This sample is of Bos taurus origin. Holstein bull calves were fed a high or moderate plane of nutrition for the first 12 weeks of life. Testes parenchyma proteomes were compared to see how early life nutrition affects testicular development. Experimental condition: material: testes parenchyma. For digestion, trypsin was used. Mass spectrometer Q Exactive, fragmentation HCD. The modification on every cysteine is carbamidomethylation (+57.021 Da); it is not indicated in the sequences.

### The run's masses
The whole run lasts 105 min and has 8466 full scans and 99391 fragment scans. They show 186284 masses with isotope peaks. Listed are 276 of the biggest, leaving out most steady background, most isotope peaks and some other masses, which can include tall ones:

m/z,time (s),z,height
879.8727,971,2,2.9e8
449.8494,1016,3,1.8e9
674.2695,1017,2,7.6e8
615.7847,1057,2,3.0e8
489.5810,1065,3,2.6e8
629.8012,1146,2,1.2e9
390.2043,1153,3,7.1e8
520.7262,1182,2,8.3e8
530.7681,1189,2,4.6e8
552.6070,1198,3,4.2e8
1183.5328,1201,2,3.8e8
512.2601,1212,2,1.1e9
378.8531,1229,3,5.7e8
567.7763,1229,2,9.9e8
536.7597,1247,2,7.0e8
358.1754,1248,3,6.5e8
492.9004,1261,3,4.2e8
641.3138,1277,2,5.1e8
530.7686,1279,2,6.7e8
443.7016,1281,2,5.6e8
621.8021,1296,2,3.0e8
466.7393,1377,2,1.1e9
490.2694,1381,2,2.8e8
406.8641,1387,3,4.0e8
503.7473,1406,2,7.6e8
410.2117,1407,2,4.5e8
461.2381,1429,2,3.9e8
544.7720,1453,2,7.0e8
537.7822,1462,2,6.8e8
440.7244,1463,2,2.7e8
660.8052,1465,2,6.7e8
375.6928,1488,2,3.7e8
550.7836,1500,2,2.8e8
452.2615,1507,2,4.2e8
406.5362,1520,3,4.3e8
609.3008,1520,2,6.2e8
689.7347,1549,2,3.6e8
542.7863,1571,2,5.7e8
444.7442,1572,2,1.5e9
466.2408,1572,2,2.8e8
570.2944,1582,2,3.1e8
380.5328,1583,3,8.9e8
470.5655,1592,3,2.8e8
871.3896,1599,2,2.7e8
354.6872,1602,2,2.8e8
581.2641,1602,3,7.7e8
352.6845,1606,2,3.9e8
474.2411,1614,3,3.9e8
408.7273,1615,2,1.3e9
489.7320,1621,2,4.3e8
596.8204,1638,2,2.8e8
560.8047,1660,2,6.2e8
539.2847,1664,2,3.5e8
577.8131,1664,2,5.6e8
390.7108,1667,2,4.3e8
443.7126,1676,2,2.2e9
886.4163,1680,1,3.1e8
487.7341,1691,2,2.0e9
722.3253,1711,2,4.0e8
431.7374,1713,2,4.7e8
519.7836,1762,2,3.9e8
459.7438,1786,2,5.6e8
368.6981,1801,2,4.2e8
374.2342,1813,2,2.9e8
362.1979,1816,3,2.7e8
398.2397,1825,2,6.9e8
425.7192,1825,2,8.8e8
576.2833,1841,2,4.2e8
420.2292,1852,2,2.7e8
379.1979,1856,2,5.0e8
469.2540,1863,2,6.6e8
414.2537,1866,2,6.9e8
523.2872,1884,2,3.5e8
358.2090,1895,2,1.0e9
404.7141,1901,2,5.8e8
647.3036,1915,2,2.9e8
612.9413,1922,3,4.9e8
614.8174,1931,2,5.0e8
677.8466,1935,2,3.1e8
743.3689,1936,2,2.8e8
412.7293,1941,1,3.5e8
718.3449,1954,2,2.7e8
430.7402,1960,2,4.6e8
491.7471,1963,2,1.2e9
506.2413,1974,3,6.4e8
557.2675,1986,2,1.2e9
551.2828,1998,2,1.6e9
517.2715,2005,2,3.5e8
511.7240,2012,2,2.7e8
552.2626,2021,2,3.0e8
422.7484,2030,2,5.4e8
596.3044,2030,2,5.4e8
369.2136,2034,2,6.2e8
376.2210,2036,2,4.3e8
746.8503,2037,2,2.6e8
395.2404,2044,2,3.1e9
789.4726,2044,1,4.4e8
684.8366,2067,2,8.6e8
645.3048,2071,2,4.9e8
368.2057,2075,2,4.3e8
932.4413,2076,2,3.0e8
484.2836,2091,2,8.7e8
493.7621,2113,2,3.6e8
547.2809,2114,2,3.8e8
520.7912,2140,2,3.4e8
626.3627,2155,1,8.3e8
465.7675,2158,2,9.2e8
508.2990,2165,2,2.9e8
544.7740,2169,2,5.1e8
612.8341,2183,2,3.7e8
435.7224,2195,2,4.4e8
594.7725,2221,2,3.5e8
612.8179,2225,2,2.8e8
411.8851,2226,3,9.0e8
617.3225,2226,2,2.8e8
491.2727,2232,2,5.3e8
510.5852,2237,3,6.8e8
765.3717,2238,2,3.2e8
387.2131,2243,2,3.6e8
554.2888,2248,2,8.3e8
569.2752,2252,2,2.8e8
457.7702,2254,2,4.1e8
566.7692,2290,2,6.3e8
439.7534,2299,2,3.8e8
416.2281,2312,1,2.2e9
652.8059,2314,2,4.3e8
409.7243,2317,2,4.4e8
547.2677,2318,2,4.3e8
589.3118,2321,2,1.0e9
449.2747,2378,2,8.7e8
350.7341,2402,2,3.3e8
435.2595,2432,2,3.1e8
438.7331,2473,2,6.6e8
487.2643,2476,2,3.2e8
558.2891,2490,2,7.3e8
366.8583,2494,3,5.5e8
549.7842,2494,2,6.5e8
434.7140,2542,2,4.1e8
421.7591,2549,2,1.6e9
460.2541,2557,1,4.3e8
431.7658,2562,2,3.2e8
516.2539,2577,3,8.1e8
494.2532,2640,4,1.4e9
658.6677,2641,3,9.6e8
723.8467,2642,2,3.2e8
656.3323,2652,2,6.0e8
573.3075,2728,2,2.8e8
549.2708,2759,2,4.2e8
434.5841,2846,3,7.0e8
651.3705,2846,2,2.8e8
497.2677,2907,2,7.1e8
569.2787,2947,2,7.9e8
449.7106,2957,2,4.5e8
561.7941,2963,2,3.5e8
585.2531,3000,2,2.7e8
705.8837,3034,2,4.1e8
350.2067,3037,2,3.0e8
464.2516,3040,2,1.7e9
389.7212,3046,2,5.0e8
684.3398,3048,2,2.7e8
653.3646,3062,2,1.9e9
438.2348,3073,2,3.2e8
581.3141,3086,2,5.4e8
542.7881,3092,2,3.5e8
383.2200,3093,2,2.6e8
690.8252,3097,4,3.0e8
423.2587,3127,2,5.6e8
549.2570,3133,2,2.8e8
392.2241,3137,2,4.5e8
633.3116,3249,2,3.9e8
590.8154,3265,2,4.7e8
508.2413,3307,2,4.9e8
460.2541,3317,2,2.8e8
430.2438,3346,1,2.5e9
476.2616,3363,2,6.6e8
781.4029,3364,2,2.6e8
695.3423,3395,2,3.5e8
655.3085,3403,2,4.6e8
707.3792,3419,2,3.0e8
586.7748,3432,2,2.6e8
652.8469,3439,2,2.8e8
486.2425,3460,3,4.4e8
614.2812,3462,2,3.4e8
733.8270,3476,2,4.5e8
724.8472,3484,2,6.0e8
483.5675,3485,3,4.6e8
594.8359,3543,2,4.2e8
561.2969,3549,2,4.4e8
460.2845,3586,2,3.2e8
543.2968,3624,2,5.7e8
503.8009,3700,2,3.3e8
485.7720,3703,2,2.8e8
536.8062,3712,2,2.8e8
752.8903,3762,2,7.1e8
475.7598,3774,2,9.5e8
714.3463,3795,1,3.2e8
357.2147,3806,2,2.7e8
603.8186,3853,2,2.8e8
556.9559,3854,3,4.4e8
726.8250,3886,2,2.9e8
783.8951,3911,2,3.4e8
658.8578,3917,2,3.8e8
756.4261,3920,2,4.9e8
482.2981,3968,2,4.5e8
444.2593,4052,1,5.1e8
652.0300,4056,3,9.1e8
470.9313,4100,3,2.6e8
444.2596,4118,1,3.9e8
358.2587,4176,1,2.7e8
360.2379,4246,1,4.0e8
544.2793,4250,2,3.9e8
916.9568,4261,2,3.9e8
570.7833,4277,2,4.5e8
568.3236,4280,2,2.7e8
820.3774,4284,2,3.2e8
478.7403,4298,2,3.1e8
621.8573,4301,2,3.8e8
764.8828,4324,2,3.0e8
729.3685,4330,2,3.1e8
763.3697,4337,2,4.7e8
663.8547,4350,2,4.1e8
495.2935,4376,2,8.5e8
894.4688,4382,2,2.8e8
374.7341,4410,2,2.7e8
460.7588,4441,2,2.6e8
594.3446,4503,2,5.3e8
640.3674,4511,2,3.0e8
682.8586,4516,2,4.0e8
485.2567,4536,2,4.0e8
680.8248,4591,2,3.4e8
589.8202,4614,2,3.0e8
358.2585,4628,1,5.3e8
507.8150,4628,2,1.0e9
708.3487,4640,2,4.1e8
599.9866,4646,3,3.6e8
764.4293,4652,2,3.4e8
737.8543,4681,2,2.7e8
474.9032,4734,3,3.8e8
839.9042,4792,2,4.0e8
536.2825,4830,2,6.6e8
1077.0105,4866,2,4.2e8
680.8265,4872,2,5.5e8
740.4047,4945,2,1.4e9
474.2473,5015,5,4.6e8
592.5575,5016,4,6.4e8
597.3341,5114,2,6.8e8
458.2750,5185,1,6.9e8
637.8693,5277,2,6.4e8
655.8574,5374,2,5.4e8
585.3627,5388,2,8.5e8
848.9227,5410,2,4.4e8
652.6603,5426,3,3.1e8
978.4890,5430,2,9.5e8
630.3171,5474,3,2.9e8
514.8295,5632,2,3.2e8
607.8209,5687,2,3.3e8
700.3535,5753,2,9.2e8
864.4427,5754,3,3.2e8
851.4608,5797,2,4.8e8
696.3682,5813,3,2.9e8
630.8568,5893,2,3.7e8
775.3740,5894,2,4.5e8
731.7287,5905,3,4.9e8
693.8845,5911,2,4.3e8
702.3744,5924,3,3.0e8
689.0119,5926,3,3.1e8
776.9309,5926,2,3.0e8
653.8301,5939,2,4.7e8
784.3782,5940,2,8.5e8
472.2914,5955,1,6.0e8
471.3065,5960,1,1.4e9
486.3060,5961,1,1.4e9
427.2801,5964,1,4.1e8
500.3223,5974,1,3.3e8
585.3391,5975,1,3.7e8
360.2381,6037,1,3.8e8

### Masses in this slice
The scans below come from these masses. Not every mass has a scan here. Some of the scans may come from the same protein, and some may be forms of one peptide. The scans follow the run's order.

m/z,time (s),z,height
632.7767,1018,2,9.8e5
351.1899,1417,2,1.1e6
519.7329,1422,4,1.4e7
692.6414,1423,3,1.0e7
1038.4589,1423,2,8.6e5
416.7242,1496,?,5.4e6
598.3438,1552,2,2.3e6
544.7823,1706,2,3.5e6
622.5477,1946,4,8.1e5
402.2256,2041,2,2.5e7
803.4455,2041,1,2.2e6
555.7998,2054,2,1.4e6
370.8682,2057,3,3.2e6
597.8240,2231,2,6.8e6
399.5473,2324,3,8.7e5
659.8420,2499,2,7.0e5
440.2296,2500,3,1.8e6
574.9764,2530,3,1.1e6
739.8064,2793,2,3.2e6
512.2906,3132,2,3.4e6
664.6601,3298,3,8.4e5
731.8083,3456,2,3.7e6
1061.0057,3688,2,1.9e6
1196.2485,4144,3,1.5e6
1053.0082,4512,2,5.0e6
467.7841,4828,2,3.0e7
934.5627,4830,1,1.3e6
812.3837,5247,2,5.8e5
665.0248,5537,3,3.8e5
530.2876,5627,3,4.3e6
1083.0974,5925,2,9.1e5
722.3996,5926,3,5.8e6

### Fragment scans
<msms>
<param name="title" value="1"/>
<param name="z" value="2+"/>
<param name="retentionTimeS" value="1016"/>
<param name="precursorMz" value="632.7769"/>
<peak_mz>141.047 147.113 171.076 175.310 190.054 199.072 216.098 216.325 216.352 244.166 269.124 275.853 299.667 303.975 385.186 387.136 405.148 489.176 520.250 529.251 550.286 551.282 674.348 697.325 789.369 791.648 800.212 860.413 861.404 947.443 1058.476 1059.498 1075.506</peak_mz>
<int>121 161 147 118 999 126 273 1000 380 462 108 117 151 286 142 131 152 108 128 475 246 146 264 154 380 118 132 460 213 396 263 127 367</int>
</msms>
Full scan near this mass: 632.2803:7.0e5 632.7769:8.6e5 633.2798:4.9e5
Matches:
  [Acetyl]-M[Oxidation]QSADSQNTPK (0.99)
From: Deoxynucleoside triphosphate triphosphohydrolase SAMHD1 (SAMHD1, Q0VCA5)
Marked peaks:
- y1, 147.113
- y2, 244.166
- y6, 674.348
- y7, 789.369
- y8, 860.413
- y9, 947.443
- y10, 1075.506
- b1, 190.054
- b3, 405.148
- y10-NH3, 1058.476
- y10-H2O(2+), 529.251
- b3-H2O, 387.136
- int(QS), 216.098

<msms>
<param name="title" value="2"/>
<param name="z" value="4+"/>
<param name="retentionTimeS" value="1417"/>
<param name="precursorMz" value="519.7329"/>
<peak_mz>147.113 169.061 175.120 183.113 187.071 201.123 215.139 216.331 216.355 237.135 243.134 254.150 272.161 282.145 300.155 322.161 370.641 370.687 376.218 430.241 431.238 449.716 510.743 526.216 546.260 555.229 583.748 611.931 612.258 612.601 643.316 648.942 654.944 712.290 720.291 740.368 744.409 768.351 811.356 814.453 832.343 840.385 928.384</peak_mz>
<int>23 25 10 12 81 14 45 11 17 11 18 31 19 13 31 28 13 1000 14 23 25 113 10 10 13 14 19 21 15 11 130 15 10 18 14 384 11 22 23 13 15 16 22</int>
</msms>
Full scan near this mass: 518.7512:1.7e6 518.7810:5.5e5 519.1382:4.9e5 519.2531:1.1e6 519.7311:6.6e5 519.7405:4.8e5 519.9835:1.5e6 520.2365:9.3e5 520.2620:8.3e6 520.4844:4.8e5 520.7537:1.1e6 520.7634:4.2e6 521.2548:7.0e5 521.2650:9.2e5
Matches:
  LEAVSHASDTHCGYGDSAAK (0.90)
From: Adenylyl cyclase-associated protein 1 (CAP1, Q3SYV4)
Marked peaks:
- y1, 147.113
- y4, 376.218
- y8, 768.351
- y9, 928.384
- y11(2+), 583.748
- y14(2+), 720.291
- y15(3+), 526.216
- y16(2+), 832.343
- y16(3+), 555.229
- y18(3+), 611.931
- y19(3+), 654.944
- b2, 243.134
- y2-NH3, 201.123
- y3-NH3, 272.161
- a2, 215.139
Likely also present: EGIPPDQQR [z=2] - y1 175.120, b2 187.071, b3 300.155, y3 431.238, y4 546.260, y5 643.316, y6 740.368

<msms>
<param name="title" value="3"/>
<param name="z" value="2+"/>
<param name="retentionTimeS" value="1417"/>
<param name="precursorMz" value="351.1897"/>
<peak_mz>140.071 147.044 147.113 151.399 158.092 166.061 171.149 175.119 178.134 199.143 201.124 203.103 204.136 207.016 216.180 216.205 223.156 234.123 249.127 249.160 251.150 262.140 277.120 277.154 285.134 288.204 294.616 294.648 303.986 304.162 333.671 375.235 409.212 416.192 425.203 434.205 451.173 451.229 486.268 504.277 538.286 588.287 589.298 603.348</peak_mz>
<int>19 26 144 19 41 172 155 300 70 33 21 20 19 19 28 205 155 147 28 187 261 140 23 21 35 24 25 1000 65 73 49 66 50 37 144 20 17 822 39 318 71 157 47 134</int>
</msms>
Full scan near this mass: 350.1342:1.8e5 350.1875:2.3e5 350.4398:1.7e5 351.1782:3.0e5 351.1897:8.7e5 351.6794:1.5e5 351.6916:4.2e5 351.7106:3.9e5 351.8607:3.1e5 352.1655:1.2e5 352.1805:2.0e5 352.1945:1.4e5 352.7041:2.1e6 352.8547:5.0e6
Matches: no reliable match

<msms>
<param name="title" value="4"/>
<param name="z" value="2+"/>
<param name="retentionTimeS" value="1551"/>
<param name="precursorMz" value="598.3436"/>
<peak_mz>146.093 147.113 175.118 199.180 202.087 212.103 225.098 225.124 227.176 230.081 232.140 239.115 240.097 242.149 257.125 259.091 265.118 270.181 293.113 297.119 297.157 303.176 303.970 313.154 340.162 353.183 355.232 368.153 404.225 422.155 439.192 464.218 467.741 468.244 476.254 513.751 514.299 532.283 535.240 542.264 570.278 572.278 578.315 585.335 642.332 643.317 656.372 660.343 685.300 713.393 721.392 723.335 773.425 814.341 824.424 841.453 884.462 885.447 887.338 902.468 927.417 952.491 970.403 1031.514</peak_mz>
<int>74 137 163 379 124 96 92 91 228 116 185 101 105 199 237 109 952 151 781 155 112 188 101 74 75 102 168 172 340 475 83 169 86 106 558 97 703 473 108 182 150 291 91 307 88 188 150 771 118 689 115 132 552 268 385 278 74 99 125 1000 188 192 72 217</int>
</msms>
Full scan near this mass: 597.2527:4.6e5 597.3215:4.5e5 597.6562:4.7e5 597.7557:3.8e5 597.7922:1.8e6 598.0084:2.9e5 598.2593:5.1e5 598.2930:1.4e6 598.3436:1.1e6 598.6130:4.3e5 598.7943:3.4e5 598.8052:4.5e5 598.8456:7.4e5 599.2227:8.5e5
Matches:
  LLQQGAAPAQAK (0.99)
From: GATA zinc finger domain containing 2A (GATAD2A, A0A3S5ZPD8)
Marked peaks:
- y1, 147.113
- y5, 514.299
- y6, 585.335
- y7, 656.372
- y8, 713.393
- y9, 841.453
- b2, 227.176
- b3, 355.232
- y9-NH3, 824.424
- y10-NH3, 952.491
- a2, 199.180
- int(QGA), 257.125
- int(PAQ), 297.157
Likely also present: YEELQQTAGR [z=2] - y1 175.118, y2 232.140, b2 293.113, y3 303.176, y4 404.225, b3 422.155, y5 532.283, b4 535.240, y6 660.343, y7 773.425, y8 902.468, y9 1031.514

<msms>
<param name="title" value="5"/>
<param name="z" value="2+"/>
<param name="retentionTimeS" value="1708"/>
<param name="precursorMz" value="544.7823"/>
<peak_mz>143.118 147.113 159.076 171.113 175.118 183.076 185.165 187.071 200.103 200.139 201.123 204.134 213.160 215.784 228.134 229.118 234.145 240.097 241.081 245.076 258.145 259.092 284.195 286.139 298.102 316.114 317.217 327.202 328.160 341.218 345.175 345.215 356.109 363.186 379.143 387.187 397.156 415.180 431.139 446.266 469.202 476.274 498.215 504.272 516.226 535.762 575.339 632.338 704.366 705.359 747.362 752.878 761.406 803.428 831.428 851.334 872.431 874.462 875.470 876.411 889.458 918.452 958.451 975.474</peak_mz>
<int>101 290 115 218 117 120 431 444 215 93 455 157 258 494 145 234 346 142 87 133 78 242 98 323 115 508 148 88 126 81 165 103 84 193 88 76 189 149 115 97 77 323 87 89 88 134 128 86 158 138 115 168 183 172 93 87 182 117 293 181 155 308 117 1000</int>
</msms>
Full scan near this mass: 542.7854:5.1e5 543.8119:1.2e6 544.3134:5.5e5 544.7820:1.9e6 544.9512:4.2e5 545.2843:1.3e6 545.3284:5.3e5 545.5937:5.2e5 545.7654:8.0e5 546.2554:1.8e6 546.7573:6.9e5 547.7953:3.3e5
Matches:
  IGDNNVIESK (0.99)
From: Dynactin subunit 6 (DCTN6, Q148G7)
Marked peaks:
- y1, 147.113
- y2, 234.145
- y3, 363.186
- y4, 476.274
- y5, 575.339
- y7, 803.428
- y8, 918.452
- y9, 975.474
- b2, 171.113
- b3, 286.139
- y3-H2O, 345.175
- y9-NH3, 958.451
- a2, 143.118
- a3, 258.145
- int(NVI), 327.202
- int(NNV), 328.160

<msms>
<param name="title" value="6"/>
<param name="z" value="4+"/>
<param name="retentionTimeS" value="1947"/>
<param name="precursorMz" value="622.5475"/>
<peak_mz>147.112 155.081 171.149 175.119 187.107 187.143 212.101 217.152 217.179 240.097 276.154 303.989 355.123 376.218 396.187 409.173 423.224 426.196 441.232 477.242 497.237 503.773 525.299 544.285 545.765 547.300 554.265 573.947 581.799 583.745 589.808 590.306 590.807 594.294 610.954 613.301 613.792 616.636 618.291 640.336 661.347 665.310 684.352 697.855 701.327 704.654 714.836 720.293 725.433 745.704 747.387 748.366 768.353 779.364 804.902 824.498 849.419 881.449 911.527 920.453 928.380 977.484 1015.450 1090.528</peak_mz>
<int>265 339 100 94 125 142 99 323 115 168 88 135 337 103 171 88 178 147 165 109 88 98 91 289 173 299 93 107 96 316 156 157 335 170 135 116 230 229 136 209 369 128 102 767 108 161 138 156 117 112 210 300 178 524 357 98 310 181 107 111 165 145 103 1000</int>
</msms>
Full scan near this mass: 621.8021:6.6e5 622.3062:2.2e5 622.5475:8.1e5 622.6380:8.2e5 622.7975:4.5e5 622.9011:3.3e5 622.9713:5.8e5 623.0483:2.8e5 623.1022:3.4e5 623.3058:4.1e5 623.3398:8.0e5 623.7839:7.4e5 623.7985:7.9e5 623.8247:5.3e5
Compared with scan 2, the neutral mass is about 411.26 Da heavier. Shared peaks include scan 2's y1, y4, y8, y9, y11(2+) and y14(2+).
Matches:
  VVGRLEAVSHASDTHCGYGDSAAK (0.90)
From: Adenylyl cyclase-associated protein 1 (CAP1, Q3SYV4)
Marked peaks:
- y1, 147.112
- y4, 376.218
- y8, 768.353
- y9, 928.380
- y11(2+), 583.745
- y14(2+), 720.293
- b7, 725.433
- b8, 824.498
- b9, 911.527
- b13(2+), 661.347
- b13(3+), 441.232
- b16(3+), 573.947
- b20(3+), 704.654
- a2, 171.149
- precursor-NH3(4+), 618.291

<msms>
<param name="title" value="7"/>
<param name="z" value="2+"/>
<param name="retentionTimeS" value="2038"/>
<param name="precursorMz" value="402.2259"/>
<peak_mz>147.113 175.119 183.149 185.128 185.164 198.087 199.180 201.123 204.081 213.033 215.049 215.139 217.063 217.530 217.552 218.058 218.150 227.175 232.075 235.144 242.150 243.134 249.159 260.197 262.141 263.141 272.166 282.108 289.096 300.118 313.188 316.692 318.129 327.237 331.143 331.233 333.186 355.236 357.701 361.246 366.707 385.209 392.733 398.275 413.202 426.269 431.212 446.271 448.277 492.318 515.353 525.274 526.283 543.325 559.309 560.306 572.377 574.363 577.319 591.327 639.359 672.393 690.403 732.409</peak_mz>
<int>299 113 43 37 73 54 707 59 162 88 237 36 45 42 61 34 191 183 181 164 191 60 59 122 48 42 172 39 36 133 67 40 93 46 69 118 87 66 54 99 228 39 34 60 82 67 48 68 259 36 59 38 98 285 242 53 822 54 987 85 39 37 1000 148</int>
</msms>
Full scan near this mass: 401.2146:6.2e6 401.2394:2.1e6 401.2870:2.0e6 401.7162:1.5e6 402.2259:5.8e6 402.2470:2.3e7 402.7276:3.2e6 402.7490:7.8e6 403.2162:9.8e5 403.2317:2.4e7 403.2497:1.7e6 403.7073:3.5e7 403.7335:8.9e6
Matches:
  ACGLALAK (0.99)
From: Transketolase-like protein 1 (TKTL1, Q2NL26)
Marked peaks:
- y1, 147.113
- y2, 218.150
- y3, 331.233
- y5, 515.353
- y6, 572.377
- y7, 732.409
- y7(2+), 366.707
- b2, 232.075
- b3, 289.096
- y2-NH3, 201.123
- a2, 204.081
- int(GLA), 242.150
- int(CGL), 331.143
- int(GLAL), 355.236

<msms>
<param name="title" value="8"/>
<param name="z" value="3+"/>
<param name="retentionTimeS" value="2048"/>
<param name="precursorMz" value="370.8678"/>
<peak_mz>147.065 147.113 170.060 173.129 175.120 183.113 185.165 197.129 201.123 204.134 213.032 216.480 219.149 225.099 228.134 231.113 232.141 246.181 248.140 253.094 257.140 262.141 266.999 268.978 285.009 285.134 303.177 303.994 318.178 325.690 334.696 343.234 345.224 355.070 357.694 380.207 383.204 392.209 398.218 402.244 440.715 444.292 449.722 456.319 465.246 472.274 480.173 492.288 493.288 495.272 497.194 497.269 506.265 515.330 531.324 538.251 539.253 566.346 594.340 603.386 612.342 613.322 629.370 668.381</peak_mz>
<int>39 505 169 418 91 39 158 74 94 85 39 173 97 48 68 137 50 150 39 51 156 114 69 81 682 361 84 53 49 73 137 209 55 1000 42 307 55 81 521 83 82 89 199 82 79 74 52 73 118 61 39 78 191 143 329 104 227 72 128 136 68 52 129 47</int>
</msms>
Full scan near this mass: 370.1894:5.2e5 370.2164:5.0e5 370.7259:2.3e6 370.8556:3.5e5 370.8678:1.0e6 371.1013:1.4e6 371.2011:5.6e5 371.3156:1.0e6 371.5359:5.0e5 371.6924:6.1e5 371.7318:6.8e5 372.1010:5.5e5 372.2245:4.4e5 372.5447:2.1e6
Matches:
  VLDDHSVIGR (0.99)
From: Selenocysteine-specific elongation factor (EEFSEC, A3KN48)
Marked peaks:
- y1, 175.120
- y2, 232.141
- y3, 345.224
- y4, 444.292
- y5, 531.324
- y6, 668.381
- y6(2+), 334.696
- y7(2+), 392.209
- y8(2+), 449.722
- y9(2+), 506.265
- y6-H2O(2+), 325.690
- y7-H2O(2+), 383.204
- y8-H2O(2+), 440.715
- a2, 185.165

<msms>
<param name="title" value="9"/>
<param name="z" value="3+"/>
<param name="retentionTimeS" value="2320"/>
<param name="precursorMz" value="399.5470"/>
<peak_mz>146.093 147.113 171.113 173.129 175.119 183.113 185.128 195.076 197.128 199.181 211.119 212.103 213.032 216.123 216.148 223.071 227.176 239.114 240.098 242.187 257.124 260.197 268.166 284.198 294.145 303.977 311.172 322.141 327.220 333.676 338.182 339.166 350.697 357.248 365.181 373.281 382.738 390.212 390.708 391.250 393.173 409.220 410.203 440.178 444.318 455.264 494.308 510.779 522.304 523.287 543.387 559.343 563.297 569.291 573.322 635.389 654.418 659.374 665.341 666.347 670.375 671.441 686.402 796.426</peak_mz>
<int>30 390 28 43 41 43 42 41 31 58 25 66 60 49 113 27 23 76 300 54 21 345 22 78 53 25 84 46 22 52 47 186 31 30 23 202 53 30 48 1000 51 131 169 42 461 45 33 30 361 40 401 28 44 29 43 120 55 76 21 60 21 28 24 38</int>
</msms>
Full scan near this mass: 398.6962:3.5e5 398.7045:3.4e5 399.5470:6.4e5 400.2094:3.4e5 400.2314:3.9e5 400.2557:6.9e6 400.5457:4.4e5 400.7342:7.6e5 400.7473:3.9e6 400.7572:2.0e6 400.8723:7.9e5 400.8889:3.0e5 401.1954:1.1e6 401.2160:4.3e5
Matches:
  ASELHEEILR (0.90)
From: GB1/RHD3-type G domain-containing protein (LOC507055, A0AAF6DMA1)
Marked peaks:
- y1, 175.119
- y5, 659.374
- y6, 796.426
- y7(2+), 455.264
- y9(2+), 563.297
- y6-NH3(2+), 390.212
- y8-H2O(2+), 510.779

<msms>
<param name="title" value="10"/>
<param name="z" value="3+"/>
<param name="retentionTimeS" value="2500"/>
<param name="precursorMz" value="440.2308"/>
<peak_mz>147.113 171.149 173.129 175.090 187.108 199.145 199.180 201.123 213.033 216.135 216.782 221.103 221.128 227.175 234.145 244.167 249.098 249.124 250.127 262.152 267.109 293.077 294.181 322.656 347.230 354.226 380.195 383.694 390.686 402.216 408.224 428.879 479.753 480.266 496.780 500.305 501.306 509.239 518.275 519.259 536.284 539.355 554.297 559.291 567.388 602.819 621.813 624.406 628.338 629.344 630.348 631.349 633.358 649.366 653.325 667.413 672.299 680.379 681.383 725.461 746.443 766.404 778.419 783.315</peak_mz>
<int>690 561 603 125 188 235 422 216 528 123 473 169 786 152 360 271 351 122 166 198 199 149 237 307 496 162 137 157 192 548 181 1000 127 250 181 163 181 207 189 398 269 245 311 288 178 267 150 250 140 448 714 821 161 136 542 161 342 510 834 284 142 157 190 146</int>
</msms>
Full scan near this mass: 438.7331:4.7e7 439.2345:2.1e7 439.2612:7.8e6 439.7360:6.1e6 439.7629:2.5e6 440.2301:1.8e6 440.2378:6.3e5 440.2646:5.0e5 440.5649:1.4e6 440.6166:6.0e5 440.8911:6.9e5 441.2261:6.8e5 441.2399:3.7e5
Matches:
  NPDNDRFILSK (0.90)
From: Transketolase-like protein 1 (TKTL1, Q2NL26)
Marked peaks:
- y1, 147.113
- y2, 234.145
- y3, 347.230
- y8(2+), 496.780
- y9(2+), 554.297
- y10(2+), 602.819
- y10(3+), 402.216
- y2-H2O, 216.135

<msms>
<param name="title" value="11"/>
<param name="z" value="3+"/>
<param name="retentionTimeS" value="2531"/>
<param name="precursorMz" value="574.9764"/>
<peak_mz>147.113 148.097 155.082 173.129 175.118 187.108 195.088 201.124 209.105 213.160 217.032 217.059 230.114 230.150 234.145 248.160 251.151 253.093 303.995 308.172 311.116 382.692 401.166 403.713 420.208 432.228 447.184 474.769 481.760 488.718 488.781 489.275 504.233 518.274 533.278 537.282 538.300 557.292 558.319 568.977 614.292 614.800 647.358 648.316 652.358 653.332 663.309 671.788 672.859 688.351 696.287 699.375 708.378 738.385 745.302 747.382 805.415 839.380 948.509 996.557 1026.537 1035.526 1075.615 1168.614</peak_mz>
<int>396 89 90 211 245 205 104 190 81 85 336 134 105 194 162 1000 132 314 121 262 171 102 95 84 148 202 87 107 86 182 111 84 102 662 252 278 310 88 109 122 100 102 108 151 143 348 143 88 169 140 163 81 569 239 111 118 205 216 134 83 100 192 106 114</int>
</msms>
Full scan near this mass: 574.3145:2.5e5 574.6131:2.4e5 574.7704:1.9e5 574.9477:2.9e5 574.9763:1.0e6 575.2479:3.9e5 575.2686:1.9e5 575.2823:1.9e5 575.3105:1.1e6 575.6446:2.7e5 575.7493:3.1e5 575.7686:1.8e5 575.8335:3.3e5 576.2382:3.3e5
Matches:
  LGHANDRVIVLDGDTK (0.99)
From: Transketolase-like protein 1 (TKTL1, Q2NL26)
Marked peaks:
- y1, 147.113
- y2, 248.160
- y4, 420.208
- y6, 648.316
- y7, 747.382
- y10(2+), 558.319
- y12(2+), 672.859
- y13(2+), 708.378
- y14(3+), 518.274
- y15(2+), 805.415
- y15(3+), 537.282
- b3, 308.172
- b7(2+), 382.692
- b8(2+), 432.228
- b10, 1075.615
- b10(2+), 538.300
- b12(2+), 652.358
- b14(2+), 738.385
- y2-H2O, 230.150
- y13-H2O(2+), 699.375
- precursor-H2O(3+), 568.977
- int(LDGD), 401.166

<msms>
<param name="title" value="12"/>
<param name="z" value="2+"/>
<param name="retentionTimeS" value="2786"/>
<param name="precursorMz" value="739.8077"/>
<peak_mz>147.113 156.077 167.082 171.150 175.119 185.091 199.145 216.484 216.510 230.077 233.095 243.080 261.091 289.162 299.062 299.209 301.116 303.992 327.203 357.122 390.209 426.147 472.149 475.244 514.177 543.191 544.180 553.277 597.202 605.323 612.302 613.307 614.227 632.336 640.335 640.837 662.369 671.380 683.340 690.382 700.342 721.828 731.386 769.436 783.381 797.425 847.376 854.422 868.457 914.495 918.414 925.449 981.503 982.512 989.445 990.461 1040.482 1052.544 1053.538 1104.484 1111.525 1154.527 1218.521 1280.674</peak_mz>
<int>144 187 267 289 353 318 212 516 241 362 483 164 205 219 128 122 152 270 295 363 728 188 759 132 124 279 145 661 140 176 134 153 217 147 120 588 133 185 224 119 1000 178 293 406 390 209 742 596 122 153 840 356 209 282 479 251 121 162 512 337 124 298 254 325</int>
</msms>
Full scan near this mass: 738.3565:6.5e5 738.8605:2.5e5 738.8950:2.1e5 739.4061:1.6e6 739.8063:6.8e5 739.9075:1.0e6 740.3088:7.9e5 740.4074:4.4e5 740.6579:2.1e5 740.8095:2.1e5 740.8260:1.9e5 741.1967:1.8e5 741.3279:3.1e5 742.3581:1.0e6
Matches:
  EMNDAAM[Oxidation]FYTNR (0.99)
From: Adenylyl cyclase-associated protein 1 (CAP1, Q3SYV4)
Marked peaks:
- y1, 175.119
- y2, 289.162
- y3, 390.209
- y4, 553.277
- y5, 700.342
- y6, 847.376
- y7, 918.414
- y8, 989.445
- y9, 1104.484
- y10, 1218.521
- b2, 261.091
- y6-CH4SO, 783.381
- y7-CH4SO, 854.422
- y8-CH4SO, 925.449
- y9-CH4SO, 1040.482
- y10-CH4SO, 1154.527
- b2-H2O, 243.080
- b3-H2O, 357.122
- b4-H2O, 472.149
- b5-H2O, 543.191
- b6-H2O, 614.227
- a2, 233.095
- int(ND), 230.077
- int(NDA), 301.116

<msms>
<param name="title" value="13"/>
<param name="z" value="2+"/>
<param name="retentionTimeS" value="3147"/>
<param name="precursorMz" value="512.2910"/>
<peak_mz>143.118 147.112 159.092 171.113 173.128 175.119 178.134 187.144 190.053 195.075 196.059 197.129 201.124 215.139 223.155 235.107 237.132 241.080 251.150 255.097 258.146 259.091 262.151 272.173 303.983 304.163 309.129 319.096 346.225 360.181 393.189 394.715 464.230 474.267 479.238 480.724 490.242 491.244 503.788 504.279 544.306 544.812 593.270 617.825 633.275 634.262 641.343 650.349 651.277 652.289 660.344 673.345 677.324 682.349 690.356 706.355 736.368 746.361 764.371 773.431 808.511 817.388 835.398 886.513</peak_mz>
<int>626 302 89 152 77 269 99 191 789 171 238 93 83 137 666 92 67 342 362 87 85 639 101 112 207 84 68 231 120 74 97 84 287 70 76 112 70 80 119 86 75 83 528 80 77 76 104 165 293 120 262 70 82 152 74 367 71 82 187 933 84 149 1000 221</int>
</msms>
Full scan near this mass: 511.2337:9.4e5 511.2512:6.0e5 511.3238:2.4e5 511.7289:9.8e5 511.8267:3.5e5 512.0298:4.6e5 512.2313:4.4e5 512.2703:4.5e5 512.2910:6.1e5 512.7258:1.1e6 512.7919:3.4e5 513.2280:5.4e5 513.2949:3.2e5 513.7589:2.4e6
Matches:
  HIIWAVER (0.99)
From: Transketolase-like protein 1 (TKTL1, Q2NL26)
Marked peaks:
- y1, 175.119
- y2, 304.163
- y4, 474.267
- y5, 660.344
- y6, 773.431
- y7, 886.513
- b2, 251.150
- b3-H2O, 346.225
- a2, 223.155
- imm(W), 159.092

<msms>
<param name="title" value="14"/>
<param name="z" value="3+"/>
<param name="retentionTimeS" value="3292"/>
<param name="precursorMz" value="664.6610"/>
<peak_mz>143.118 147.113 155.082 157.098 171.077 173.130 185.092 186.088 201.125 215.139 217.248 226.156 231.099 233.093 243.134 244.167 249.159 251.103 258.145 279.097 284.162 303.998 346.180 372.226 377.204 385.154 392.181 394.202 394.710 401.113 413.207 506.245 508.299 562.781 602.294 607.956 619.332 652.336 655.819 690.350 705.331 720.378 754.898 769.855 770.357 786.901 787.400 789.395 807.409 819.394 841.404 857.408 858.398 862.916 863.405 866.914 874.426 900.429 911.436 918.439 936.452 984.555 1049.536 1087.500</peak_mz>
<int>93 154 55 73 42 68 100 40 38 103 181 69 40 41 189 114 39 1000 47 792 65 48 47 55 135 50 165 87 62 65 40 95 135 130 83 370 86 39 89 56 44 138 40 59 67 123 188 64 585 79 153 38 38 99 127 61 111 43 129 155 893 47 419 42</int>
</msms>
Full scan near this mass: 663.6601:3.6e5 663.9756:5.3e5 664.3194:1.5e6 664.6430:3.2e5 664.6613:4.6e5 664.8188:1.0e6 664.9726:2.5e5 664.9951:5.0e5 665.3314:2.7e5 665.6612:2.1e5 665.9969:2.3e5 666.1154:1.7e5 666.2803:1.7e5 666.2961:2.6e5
Matches:
  GIPSVEDAENWHGKPMPK (0.90)
From: Transketolase-like protein 1 (TKTL1, Q2NL26)
Marked peaks:
- y1, 147.113
- y2, 244.167
- y12(2+), 705.331
- y13(2+), 769.855
- y14(2+), 819.394
- y15(2+), 862.916
- y16(2+), 911.436
- y16(3+), 607.956
- y2-H2O, 226.156
- a2, 143.118
- y13(2+) isotope, 770.357

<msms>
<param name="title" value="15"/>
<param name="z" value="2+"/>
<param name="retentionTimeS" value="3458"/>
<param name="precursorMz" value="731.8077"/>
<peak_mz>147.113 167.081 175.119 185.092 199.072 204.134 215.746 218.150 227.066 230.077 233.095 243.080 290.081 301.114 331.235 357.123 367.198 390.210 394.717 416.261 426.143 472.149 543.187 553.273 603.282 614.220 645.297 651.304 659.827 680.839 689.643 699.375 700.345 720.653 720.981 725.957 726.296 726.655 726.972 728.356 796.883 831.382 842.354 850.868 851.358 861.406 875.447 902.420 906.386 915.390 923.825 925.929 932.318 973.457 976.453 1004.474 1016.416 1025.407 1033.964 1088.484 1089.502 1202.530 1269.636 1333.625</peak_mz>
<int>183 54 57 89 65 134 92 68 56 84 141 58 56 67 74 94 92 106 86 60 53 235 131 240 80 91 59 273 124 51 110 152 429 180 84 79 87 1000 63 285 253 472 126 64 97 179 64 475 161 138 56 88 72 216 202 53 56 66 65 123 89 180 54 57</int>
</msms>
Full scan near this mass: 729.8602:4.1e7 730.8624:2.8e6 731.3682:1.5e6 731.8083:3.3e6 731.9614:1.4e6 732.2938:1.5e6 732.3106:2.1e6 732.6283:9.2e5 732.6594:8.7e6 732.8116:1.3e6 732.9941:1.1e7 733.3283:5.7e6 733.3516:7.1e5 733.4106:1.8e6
Against scan 12, this peptide measures about 16.00 Da lighter. Shared peaks include scan 12's y1, y3, y4 and y5. Shifted by that mass: scan 12's y6 to 831.382, y7 to 902.420, y8 to 973.457, y9 to 1088.484, y10 to 1202.530.
Matches:
  EMNDAAMFYTNR (0.99)
From: Adenylyl cyclase-associated protein 1 (CAP1, Q3SYV4)
Marked peaks:
- y1, 175.119
- y3, 390.210
- y4, 553.273
- y5, 700.345
- y6, 831.382
- y7, 902.420
- y8, 973.457
- y9, 1088.484
- y10, 1202.530
- b2-H2O, 243.080
- b3-H2O, 357.123
- b4-H2O, 472.149
- b5-H2O, 543.187
- b6-H2O, 614.220
- a2, 233.095
- int(NDA), 301.114

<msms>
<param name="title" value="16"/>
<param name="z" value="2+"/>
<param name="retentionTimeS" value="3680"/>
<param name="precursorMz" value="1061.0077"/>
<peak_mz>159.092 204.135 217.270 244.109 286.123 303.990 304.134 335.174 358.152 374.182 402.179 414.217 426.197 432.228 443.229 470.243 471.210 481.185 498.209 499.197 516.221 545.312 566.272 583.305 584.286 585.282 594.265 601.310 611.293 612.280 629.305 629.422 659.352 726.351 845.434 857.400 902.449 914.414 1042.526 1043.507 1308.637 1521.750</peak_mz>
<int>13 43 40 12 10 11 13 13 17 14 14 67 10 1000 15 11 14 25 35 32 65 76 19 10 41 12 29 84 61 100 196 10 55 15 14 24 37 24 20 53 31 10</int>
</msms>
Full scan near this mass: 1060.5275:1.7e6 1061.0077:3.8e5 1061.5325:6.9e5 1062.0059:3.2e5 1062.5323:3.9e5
Matches:
  VENQENVSNLM[Oxidation]IEDTELK (0.60)
  another sequence or form (0.40)
From: Adenylyl cyclase-associated protein 1 (CAP1, Q3SYV4), if the peptide is right
Marked peaks:
- y11, 1308.637
- y13, 1521.750

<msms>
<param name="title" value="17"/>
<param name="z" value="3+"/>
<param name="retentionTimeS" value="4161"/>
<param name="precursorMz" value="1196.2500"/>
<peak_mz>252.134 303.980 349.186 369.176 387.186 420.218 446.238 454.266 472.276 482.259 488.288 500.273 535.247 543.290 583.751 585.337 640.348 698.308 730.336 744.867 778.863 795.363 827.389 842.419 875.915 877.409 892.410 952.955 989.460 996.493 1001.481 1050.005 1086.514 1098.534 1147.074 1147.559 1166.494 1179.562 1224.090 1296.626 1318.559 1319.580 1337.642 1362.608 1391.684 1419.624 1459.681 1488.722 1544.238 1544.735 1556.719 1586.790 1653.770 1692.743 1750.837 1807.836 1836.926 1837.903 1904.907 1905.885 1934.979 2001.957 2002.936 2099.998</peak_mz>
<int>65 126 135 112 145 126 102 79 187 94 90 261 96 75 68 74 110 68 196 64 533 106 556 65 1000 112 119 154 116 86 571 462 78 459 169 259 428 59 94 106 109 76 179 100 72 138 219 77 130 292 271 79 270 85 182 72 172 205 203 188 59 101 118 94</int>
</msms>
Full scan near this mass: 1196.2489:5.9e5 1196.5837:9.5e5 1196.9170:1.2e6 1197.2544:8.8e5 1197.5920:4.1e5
Matches:
  ELSGLPSGPSAGSGPPPPPPGPPPPPVPTSSGSDDSASR (0.90)
From: Adenylyl cyclase-associated protein 1 (CAP1, Q3SYV4)
Marked peaks:
- y4, 420.218
- y5, 535.247
- y12, 1166.494
- y12(2+), 583.751
- y14, 1362.608
- y15, 1459.681
- y15(2+), 730.336
- y16, 1556.719
- y16(2+), 778.863
- y17, 1653.770
- y17(2+), 827.389
- y18, 1750.837
- y18(2+), 875.915
- y19, 1807.836
- y20, 1904.907
- y20(2+), 952.955
- y21, 2001.957
- y21(2+), 1001.481
- y22(2+), 1050.005
- y23(2+), 1098.534
- y24(2+), 1147.074
- y26(2+), 1224.090
- y34(2+), 1544.238
- b4, 387.186
- b5, 500.273
- b11, 996.493
- b16, 1391.684
- b17, 1488.722
- b21, 1836.926
- b4-H2O, 369.176
- b5-H2O, 482.259
- b14-H2O, 1179.562
- a5, 472.276
- int(GPP), 252.134
- int(GPPP), 349.186
- int(PPPPG), 446.238
- int(PPPPV), 488.288
- int(PPPPPG), 543.290
- int(PPPPPV), 585.337
- y34(2+) isotope, 1544.735

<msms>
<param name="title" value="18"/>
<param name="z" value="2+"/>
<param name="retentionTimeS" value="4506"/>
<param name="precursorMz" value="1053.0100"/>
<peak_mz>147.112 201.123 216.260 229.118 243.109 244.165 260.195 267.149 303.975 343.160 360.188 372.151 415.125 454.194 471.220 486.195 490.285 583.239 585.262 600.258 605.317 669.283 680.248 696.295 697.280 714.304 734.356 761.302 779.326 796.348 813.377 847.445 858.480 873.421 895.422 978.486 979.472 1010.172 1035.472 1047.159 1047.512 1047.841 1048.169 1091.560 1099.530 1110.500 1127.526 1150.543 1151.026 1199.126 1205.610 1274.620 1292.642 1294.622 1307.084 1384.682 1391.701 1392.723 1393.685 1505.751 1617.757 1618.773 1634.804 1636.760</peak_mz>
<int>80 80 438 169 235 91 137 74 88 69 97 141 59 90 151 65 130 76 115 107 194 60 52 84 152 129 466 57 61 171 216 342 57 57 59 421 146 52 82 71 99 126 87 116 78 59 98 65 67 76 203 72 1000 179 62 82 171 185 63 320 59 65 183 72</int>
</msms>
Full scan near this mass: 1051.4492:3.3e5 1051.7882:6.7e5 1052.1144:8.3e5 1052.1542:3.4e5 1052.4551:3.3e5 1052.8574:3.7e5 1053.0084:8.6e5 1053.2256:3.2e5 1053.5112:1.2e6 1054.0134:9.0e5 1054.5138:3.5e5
Matches:
  VENQENVSNLMIEDTELK (0.99)
From: Adenylyl cyclase-associated protein 1 (CAP1, Q3SYV4)
Marked peaks:
- y1, 147.112
- y2, 260.195
- y4, 490.285
- y5, 605.317
- y6, 734.356
- y7, 847.445
- y8, 978.486
- y9, 1091.560
- y10, 1205.610
- y11, 1292.642
- y12, 1391.701
- y13, 1505.751
- y14, 1634.804
- b2, 229.118
- b3, 343.160
- b4, 471.220
- b5, 600.258
- b6, 714.304
- b7, 813.377
- b10, 1127.526
- y11-H2O, 1274.620
- y14-NH3, 1617.757
- y15-NH3(2+), 873.421
- b4-NH3, 454.194
- b5-NH3, 583.239
- b6-H2O, 696.295
- b6-NH3, 697.280
- b7-NH3, 796.348
- b10-NH3, 1110.500
- a2, 201.123
- a10, 1099.530
- int(NQ), 243.109
- int(ENQ), 372.151
- int(NQEN), 486.195
- y14-NH3 isotope, 1618.773

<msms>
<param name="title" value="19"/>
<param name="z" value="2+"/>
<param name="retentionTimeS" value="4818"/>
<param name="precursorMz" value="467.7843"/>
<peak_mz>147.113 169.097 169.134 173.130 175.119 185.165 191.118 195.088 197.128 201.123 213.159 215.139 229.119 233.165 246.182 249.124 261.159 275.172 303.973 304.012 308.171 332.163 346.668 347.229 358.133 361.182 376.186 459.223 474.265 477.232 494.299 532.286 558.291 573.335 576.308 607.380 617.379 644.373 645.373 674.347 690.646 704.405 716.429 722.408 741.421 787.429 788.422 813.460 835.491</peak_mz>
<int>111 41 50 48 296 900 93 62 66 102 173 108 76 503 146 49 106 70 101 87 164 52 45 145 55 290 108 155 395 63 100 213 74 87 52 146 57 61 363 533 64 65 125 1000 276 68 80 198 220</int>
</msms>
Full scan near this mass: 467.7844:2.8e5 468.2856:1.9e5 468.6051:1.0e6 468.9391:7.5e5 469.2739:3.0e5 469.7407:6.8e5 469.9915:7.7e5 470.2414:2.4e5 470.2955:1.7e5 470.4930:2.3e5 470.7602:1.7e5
Matches:
  VIDLFTVK (0.99)
From: Transketolase-like protein 1 (TKTL1, Q2NL26)
Marked peaks:
- y1, 147.113
- y2, 246.182
- y3, 347.229
- y4, 494.299
- y5, 607.380
- y6, 722.408
- y7, 835.491
- b2, 213.159
- y6-H2O, 704.405
- a2, 185.165
- int(DLF), 376.186
- int(DLFT), 477.232

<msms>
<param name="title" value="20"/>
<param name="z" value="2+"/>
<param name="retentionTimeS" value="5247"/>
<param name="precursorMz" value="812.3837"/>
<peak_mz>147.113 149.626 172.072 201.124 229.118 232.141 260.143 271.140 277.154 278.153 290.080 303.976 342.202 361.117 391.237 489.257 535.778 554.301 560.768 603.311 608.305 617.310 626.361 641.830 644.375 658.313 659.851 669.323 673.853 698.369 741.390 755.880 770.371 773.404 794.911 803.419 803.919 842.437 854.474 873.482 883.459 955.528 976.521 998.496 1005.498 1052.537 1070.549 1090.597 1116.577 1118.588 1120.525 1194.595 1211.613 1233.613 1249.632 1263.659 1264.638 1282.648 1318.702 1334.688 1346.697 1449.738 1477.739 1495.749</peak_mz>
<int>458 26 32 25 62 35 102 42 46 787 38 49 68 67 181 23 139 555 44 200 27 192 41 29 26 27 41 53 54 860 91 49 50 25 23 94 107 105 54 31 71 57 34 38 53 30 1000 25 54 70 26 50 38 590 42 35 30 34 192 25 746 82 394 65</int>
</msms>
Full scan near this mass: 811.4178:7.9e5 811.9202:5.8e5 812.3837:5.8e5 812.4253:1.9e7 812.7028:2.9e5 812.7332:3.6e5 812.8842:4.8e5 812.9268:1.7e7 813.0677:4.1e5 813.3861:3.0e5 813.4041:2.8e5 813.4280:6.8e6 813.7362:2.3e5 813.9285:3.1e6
Matches:
  CEAFGWNTLVVDGR (0.90)
From: Transketolase-like protein 1 (TKTL1, Q2NL26)
Marked peaks:
- y2, 232.141
- y8, 873.482
- y10, 1116.577
- y11, 1263.659
- y12, 1334.688
- b2, 290.080
- b3, 361.117

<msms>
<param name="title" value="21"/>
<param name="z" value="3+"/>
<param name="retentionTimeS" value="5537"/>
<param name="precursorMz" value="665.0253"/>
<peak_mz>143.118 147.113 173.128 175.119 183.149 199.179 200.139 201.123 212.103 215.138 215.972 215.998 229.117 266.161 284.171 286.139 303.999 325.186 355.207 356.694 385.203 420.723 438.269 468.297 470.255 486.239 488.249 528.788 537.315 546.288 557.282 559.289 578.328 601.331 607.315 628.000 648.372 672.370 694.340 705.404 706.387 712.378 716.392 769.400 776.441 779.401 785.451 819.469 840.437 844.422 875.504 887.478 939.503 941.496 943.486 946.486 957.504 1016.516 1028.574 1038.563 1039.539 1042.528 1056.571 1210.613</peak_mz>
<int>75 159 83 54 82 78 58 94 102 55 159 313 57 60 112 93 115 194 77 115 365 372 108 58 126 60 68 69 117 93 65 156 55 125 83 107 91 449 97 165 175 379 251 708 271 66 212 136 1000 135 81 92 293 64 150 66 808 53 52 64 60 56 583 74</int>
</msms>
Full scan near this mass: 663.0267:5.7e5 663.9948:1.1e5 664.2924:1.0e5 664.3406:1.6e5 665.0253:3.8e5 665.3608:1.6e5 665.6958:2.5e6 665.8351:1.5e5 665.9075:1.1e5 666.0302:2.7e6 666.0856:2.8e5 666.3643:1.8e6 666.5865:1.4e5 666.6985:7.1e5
Matches:
  ENHILVLLDTEGLGNVEK (0.90)
From: GB1/RHD3-type G domain-containing protein (LOC507055, A0AAF6DMA1)
Marked peaks:
- y1, 147.113
- y5, 546.288
- y7, 716.392
- y9, 946.486
- b5, 607.315
- b6, 706.387
- b7, 819.469
Likely also present: IPNIYAIGDVVAGPM[Oxidation]LAHK [z=3] - y2 284.171, b3 325.186, y3 355.207, b4 438.269, b5 601.331, b6 672.370, y6 712.378, y7 769.400, b7 785.451, y8 840.437, y9 939.503, b9 957.504, b10 1056.571

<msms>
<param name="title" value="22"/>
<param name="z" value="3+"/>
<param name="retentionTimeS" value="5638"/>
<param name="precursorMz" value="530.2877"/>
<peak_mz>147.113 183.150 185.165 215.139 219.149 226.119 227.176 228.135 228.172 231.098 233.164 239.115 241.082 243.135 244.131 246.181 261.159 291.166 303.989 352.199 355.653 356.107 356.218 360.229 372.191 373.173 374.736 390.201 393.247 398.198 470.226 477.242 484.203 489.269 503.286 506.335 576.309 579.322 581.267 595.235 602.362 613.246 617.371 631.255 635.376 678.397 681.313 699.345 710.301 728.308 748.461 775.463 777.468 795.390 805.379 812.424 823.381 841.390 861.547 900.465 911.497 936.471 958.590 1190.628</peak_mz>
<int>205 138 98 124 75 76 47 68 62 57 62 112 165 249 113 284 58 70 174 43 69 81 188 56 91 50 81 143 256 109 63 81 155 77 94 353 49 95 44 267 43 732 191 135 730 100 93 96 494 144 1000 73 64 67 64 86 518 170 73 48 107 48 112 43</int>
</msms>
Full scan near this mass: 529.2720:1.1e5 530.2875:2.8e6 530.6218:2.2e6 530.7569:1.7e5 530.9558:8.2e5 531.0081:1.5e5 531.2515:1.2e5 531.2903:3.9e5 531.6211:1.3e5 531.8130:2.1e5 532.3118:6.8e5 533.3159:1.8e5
Matches:
  EEDKEPIIELFVK (0.99)
From: Chloride intracellular channel protein 4 (CLIC4, Q9XSA7)
Marked peaks:
- y1, 147.113
- y2, 246.181
- y3, 393.247
- y4, 506.335
- y5, 635.376
- y6, 748.461
- y6(2+), 374.736
- y7, 861.547
- y8, 958.590
- b5, 631.255
- b6, 728.308
- b7, 841.390
- y2-H2O, 228.172
- y5-H2O, 617.371
- b2-H2O, 241.082
- b3-H2O, 356.107
- b4-H2O, 484.203
- b5-H2O, 613.246
- b6-H2O, 710.301
- b6-H2O(2+), 355.653
- b7-H2O, 823.381
- b8-H2O, 936.471
- a2, 231.098
- int(IE-CO), 215.139
- int(II), 227.176
- int(LF-CO), 233.164
- int(IE), 243.135
- int(DK), 244.131
- int(LF), 261.159
- int(IIE), 356.218
- int(LFV), 360.229
- int(ELF-H2O), 372.191
- int(EDK), 373.173
- int(ELF), 390.201
- int(DKEP), 470.226
- int(ELFV), 489.269
- int(IELF), 503.286

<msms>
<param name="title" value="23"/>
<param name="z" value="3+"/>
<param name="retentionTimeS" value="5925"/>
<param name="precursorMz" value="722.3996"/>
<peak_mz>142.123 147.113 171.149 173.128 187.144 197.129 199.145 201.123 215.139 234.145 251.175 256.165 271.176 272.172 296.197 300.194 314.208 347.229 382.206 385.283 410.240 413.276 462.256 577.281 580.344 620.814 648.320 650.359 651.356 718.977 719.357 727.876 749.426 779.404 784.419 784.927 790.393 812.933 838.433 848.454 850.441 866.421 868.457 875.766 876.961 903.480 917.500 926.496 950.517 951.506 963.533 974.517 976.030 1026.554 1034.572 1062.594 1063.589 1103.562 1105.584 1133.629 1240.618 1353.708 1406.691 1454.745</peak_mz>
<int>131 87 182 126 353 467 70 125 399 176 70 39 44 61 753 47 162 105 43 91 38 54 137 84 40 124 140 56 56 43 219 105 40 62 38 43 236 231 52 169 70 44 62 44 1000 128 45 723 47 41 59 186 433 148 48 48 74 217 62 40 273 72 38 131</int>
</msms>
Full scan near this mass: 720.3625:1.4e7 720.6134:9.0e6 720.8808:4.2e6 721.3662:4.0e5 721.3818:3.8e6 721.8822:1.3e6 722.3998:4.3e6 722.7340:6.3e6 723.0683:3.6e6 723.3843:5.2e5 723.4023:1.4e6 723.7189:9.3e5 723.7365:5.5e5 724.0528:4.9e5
Matches:
  ITVVGAGITLHEALAAADDLSK (0.99)
From: Transketolase-like protein 1 (TKTL1, Q2NL26)
Marked peaks:
- y1, 147.113
- y2, 234.145
- y3, 347.229
- y4, 462.256
- y5, 577.281
- y6, 648.320
- y7, 719.357
- y8, 790.393
- y9, 903.480
- y10, 974.517
- y11, 1103.562
- y12, 1240.618
- y12(2+), 620.814
- y13, 1353.708
- y14, 1454.745
- y14(2+), 727.876
- y15(2+), 784.419
- y16(2+), 812.933
- y17(2+), 848.454
- y18(2+), 876.961
- y19(2+), 926.496
- y20(2+), 976.030
- y21(2+), 1026.554
- b2, 215.139
- b3, 314.208
- b4, 413.276
- b2-H2O, 197.129
- b3-H2O, 296.197
- b7-H2O, 580.344
- a2, 187.144
- a4, 385.283
- int(VV-CO), 171.149
- int(TV-CO), 173.128
- int(VV), 199.145
- int(TV), 201.123
- int(VVG), 256.165
- int(TVV), 300.194
- y15(2+) isotope, 784.927

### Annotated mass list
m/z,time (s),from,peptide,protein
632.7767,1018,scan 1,[Acetyl]-M[Oxidation]QSADSQNTPK,SAMHD1
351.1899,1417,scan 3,unlabelled,-
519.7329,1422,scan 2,LEAVSHASDTHCGYGDSAAK,CAP1
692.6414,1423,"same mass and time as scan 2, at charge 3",LEAVSHASDTHCGYGDSAAK,CAP1
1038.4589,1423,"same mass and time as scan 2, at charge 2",LEAVSHASDTHCGYGDSAAK,CAP1
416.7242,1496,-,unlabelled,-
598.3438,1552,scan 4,LLQQGAAPAQAK,GATAD2A
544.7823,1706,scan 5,IGDNNVIESK,DCTN6
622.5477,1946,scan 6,VVGRLEAVSHASDTHCGYGDSAAK,CAP1
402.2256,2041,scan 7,ACGLALAK,TKTL1
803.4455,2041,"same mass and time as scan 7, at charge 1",ACGLALAK,TKTL1
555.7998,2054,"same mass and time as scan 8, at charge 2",VLDDHSVIGR,EEFSEC
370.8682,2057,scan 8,VLDDHSVIGR,EEFSEC
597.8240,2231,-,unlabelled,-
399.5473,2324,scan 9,ASELHEEILR,GB1/RHD3-type G domain-containing protein (A0AAF6DMA1)
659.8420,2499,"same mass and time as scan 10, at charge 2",NPDNDRFILSK,TKTL1
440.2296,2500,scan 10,NPDNDRFILSK,TKTL1
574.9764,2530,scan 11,LGHANDRVIVLDGDTK,TKTL1
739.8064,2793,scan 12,EMNDAAM[Oxidation]FYTNR,CAP1
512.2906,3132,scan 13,HIIWAVER,TKTL1
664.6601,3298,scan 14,GIPSVEDAENWHGKPMPK,TKTL1
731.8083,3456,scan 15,EMNDAAMFYTNR,CAP1
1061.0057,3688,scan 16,VENQENVSNLM[Oxidation]IEDTELK (uncertain),"CAP1, if the peptide is right"
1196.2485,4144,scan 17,ELSGLPSGPSAGSGPPPPPPGPPPPPVPTSSGSDDSASR,CAP1
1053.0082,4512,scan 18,VENQENVSNLMIEDTELK,CAP1
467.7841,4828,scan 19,VIDLFTVK,TKTL1
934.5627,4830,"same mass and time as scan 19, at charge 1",VIDLFTVK,TKTL1
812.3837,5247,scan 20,CEAFGWNTLVVDGR,TKTL1
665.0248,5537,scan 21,ENHILVLLDTEGLGNVEK,GB1/RHD3-type G domain-containing protein (A0AAF6DMA1)
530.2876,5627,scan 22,EEDKEPIIELFVK,CLIC4
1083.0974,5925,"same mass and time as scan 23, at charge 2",ITVVGAGITLHEALAAADDLSK,TKTL1
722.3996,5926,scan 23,ITVVGAGITLHEALAAADDLSK,TKTL1

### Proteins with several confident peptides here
- Scans 2, 6, 12, 15, 17 and 18: 5 peptides of Adenylyl cyclase-associated protein 1 (CAP1, Q3SYV4). These scans cover residues 14-37, 156-167, 216-254 and 328-345 of its 472 residues. Scan 16 may belong here too.
- Scans 7, 10, 11, 13, 14, 19, 20 and 23: 8 peptides of Transketolase-like protein 1 (TKTL1, Q2NL26). These scans cover residues 74-84, 177-190, 221-238, 294-317, 477-498, 505-512 and 585-592 of its 596 residues.
- Scans 9 and 21: 2 peptides of GB1/RHD3-type G domain-containing protein (LOC507055, A0AAF6DMA1). These scans cover residues 134-151 and 613-622 of its 660 residues.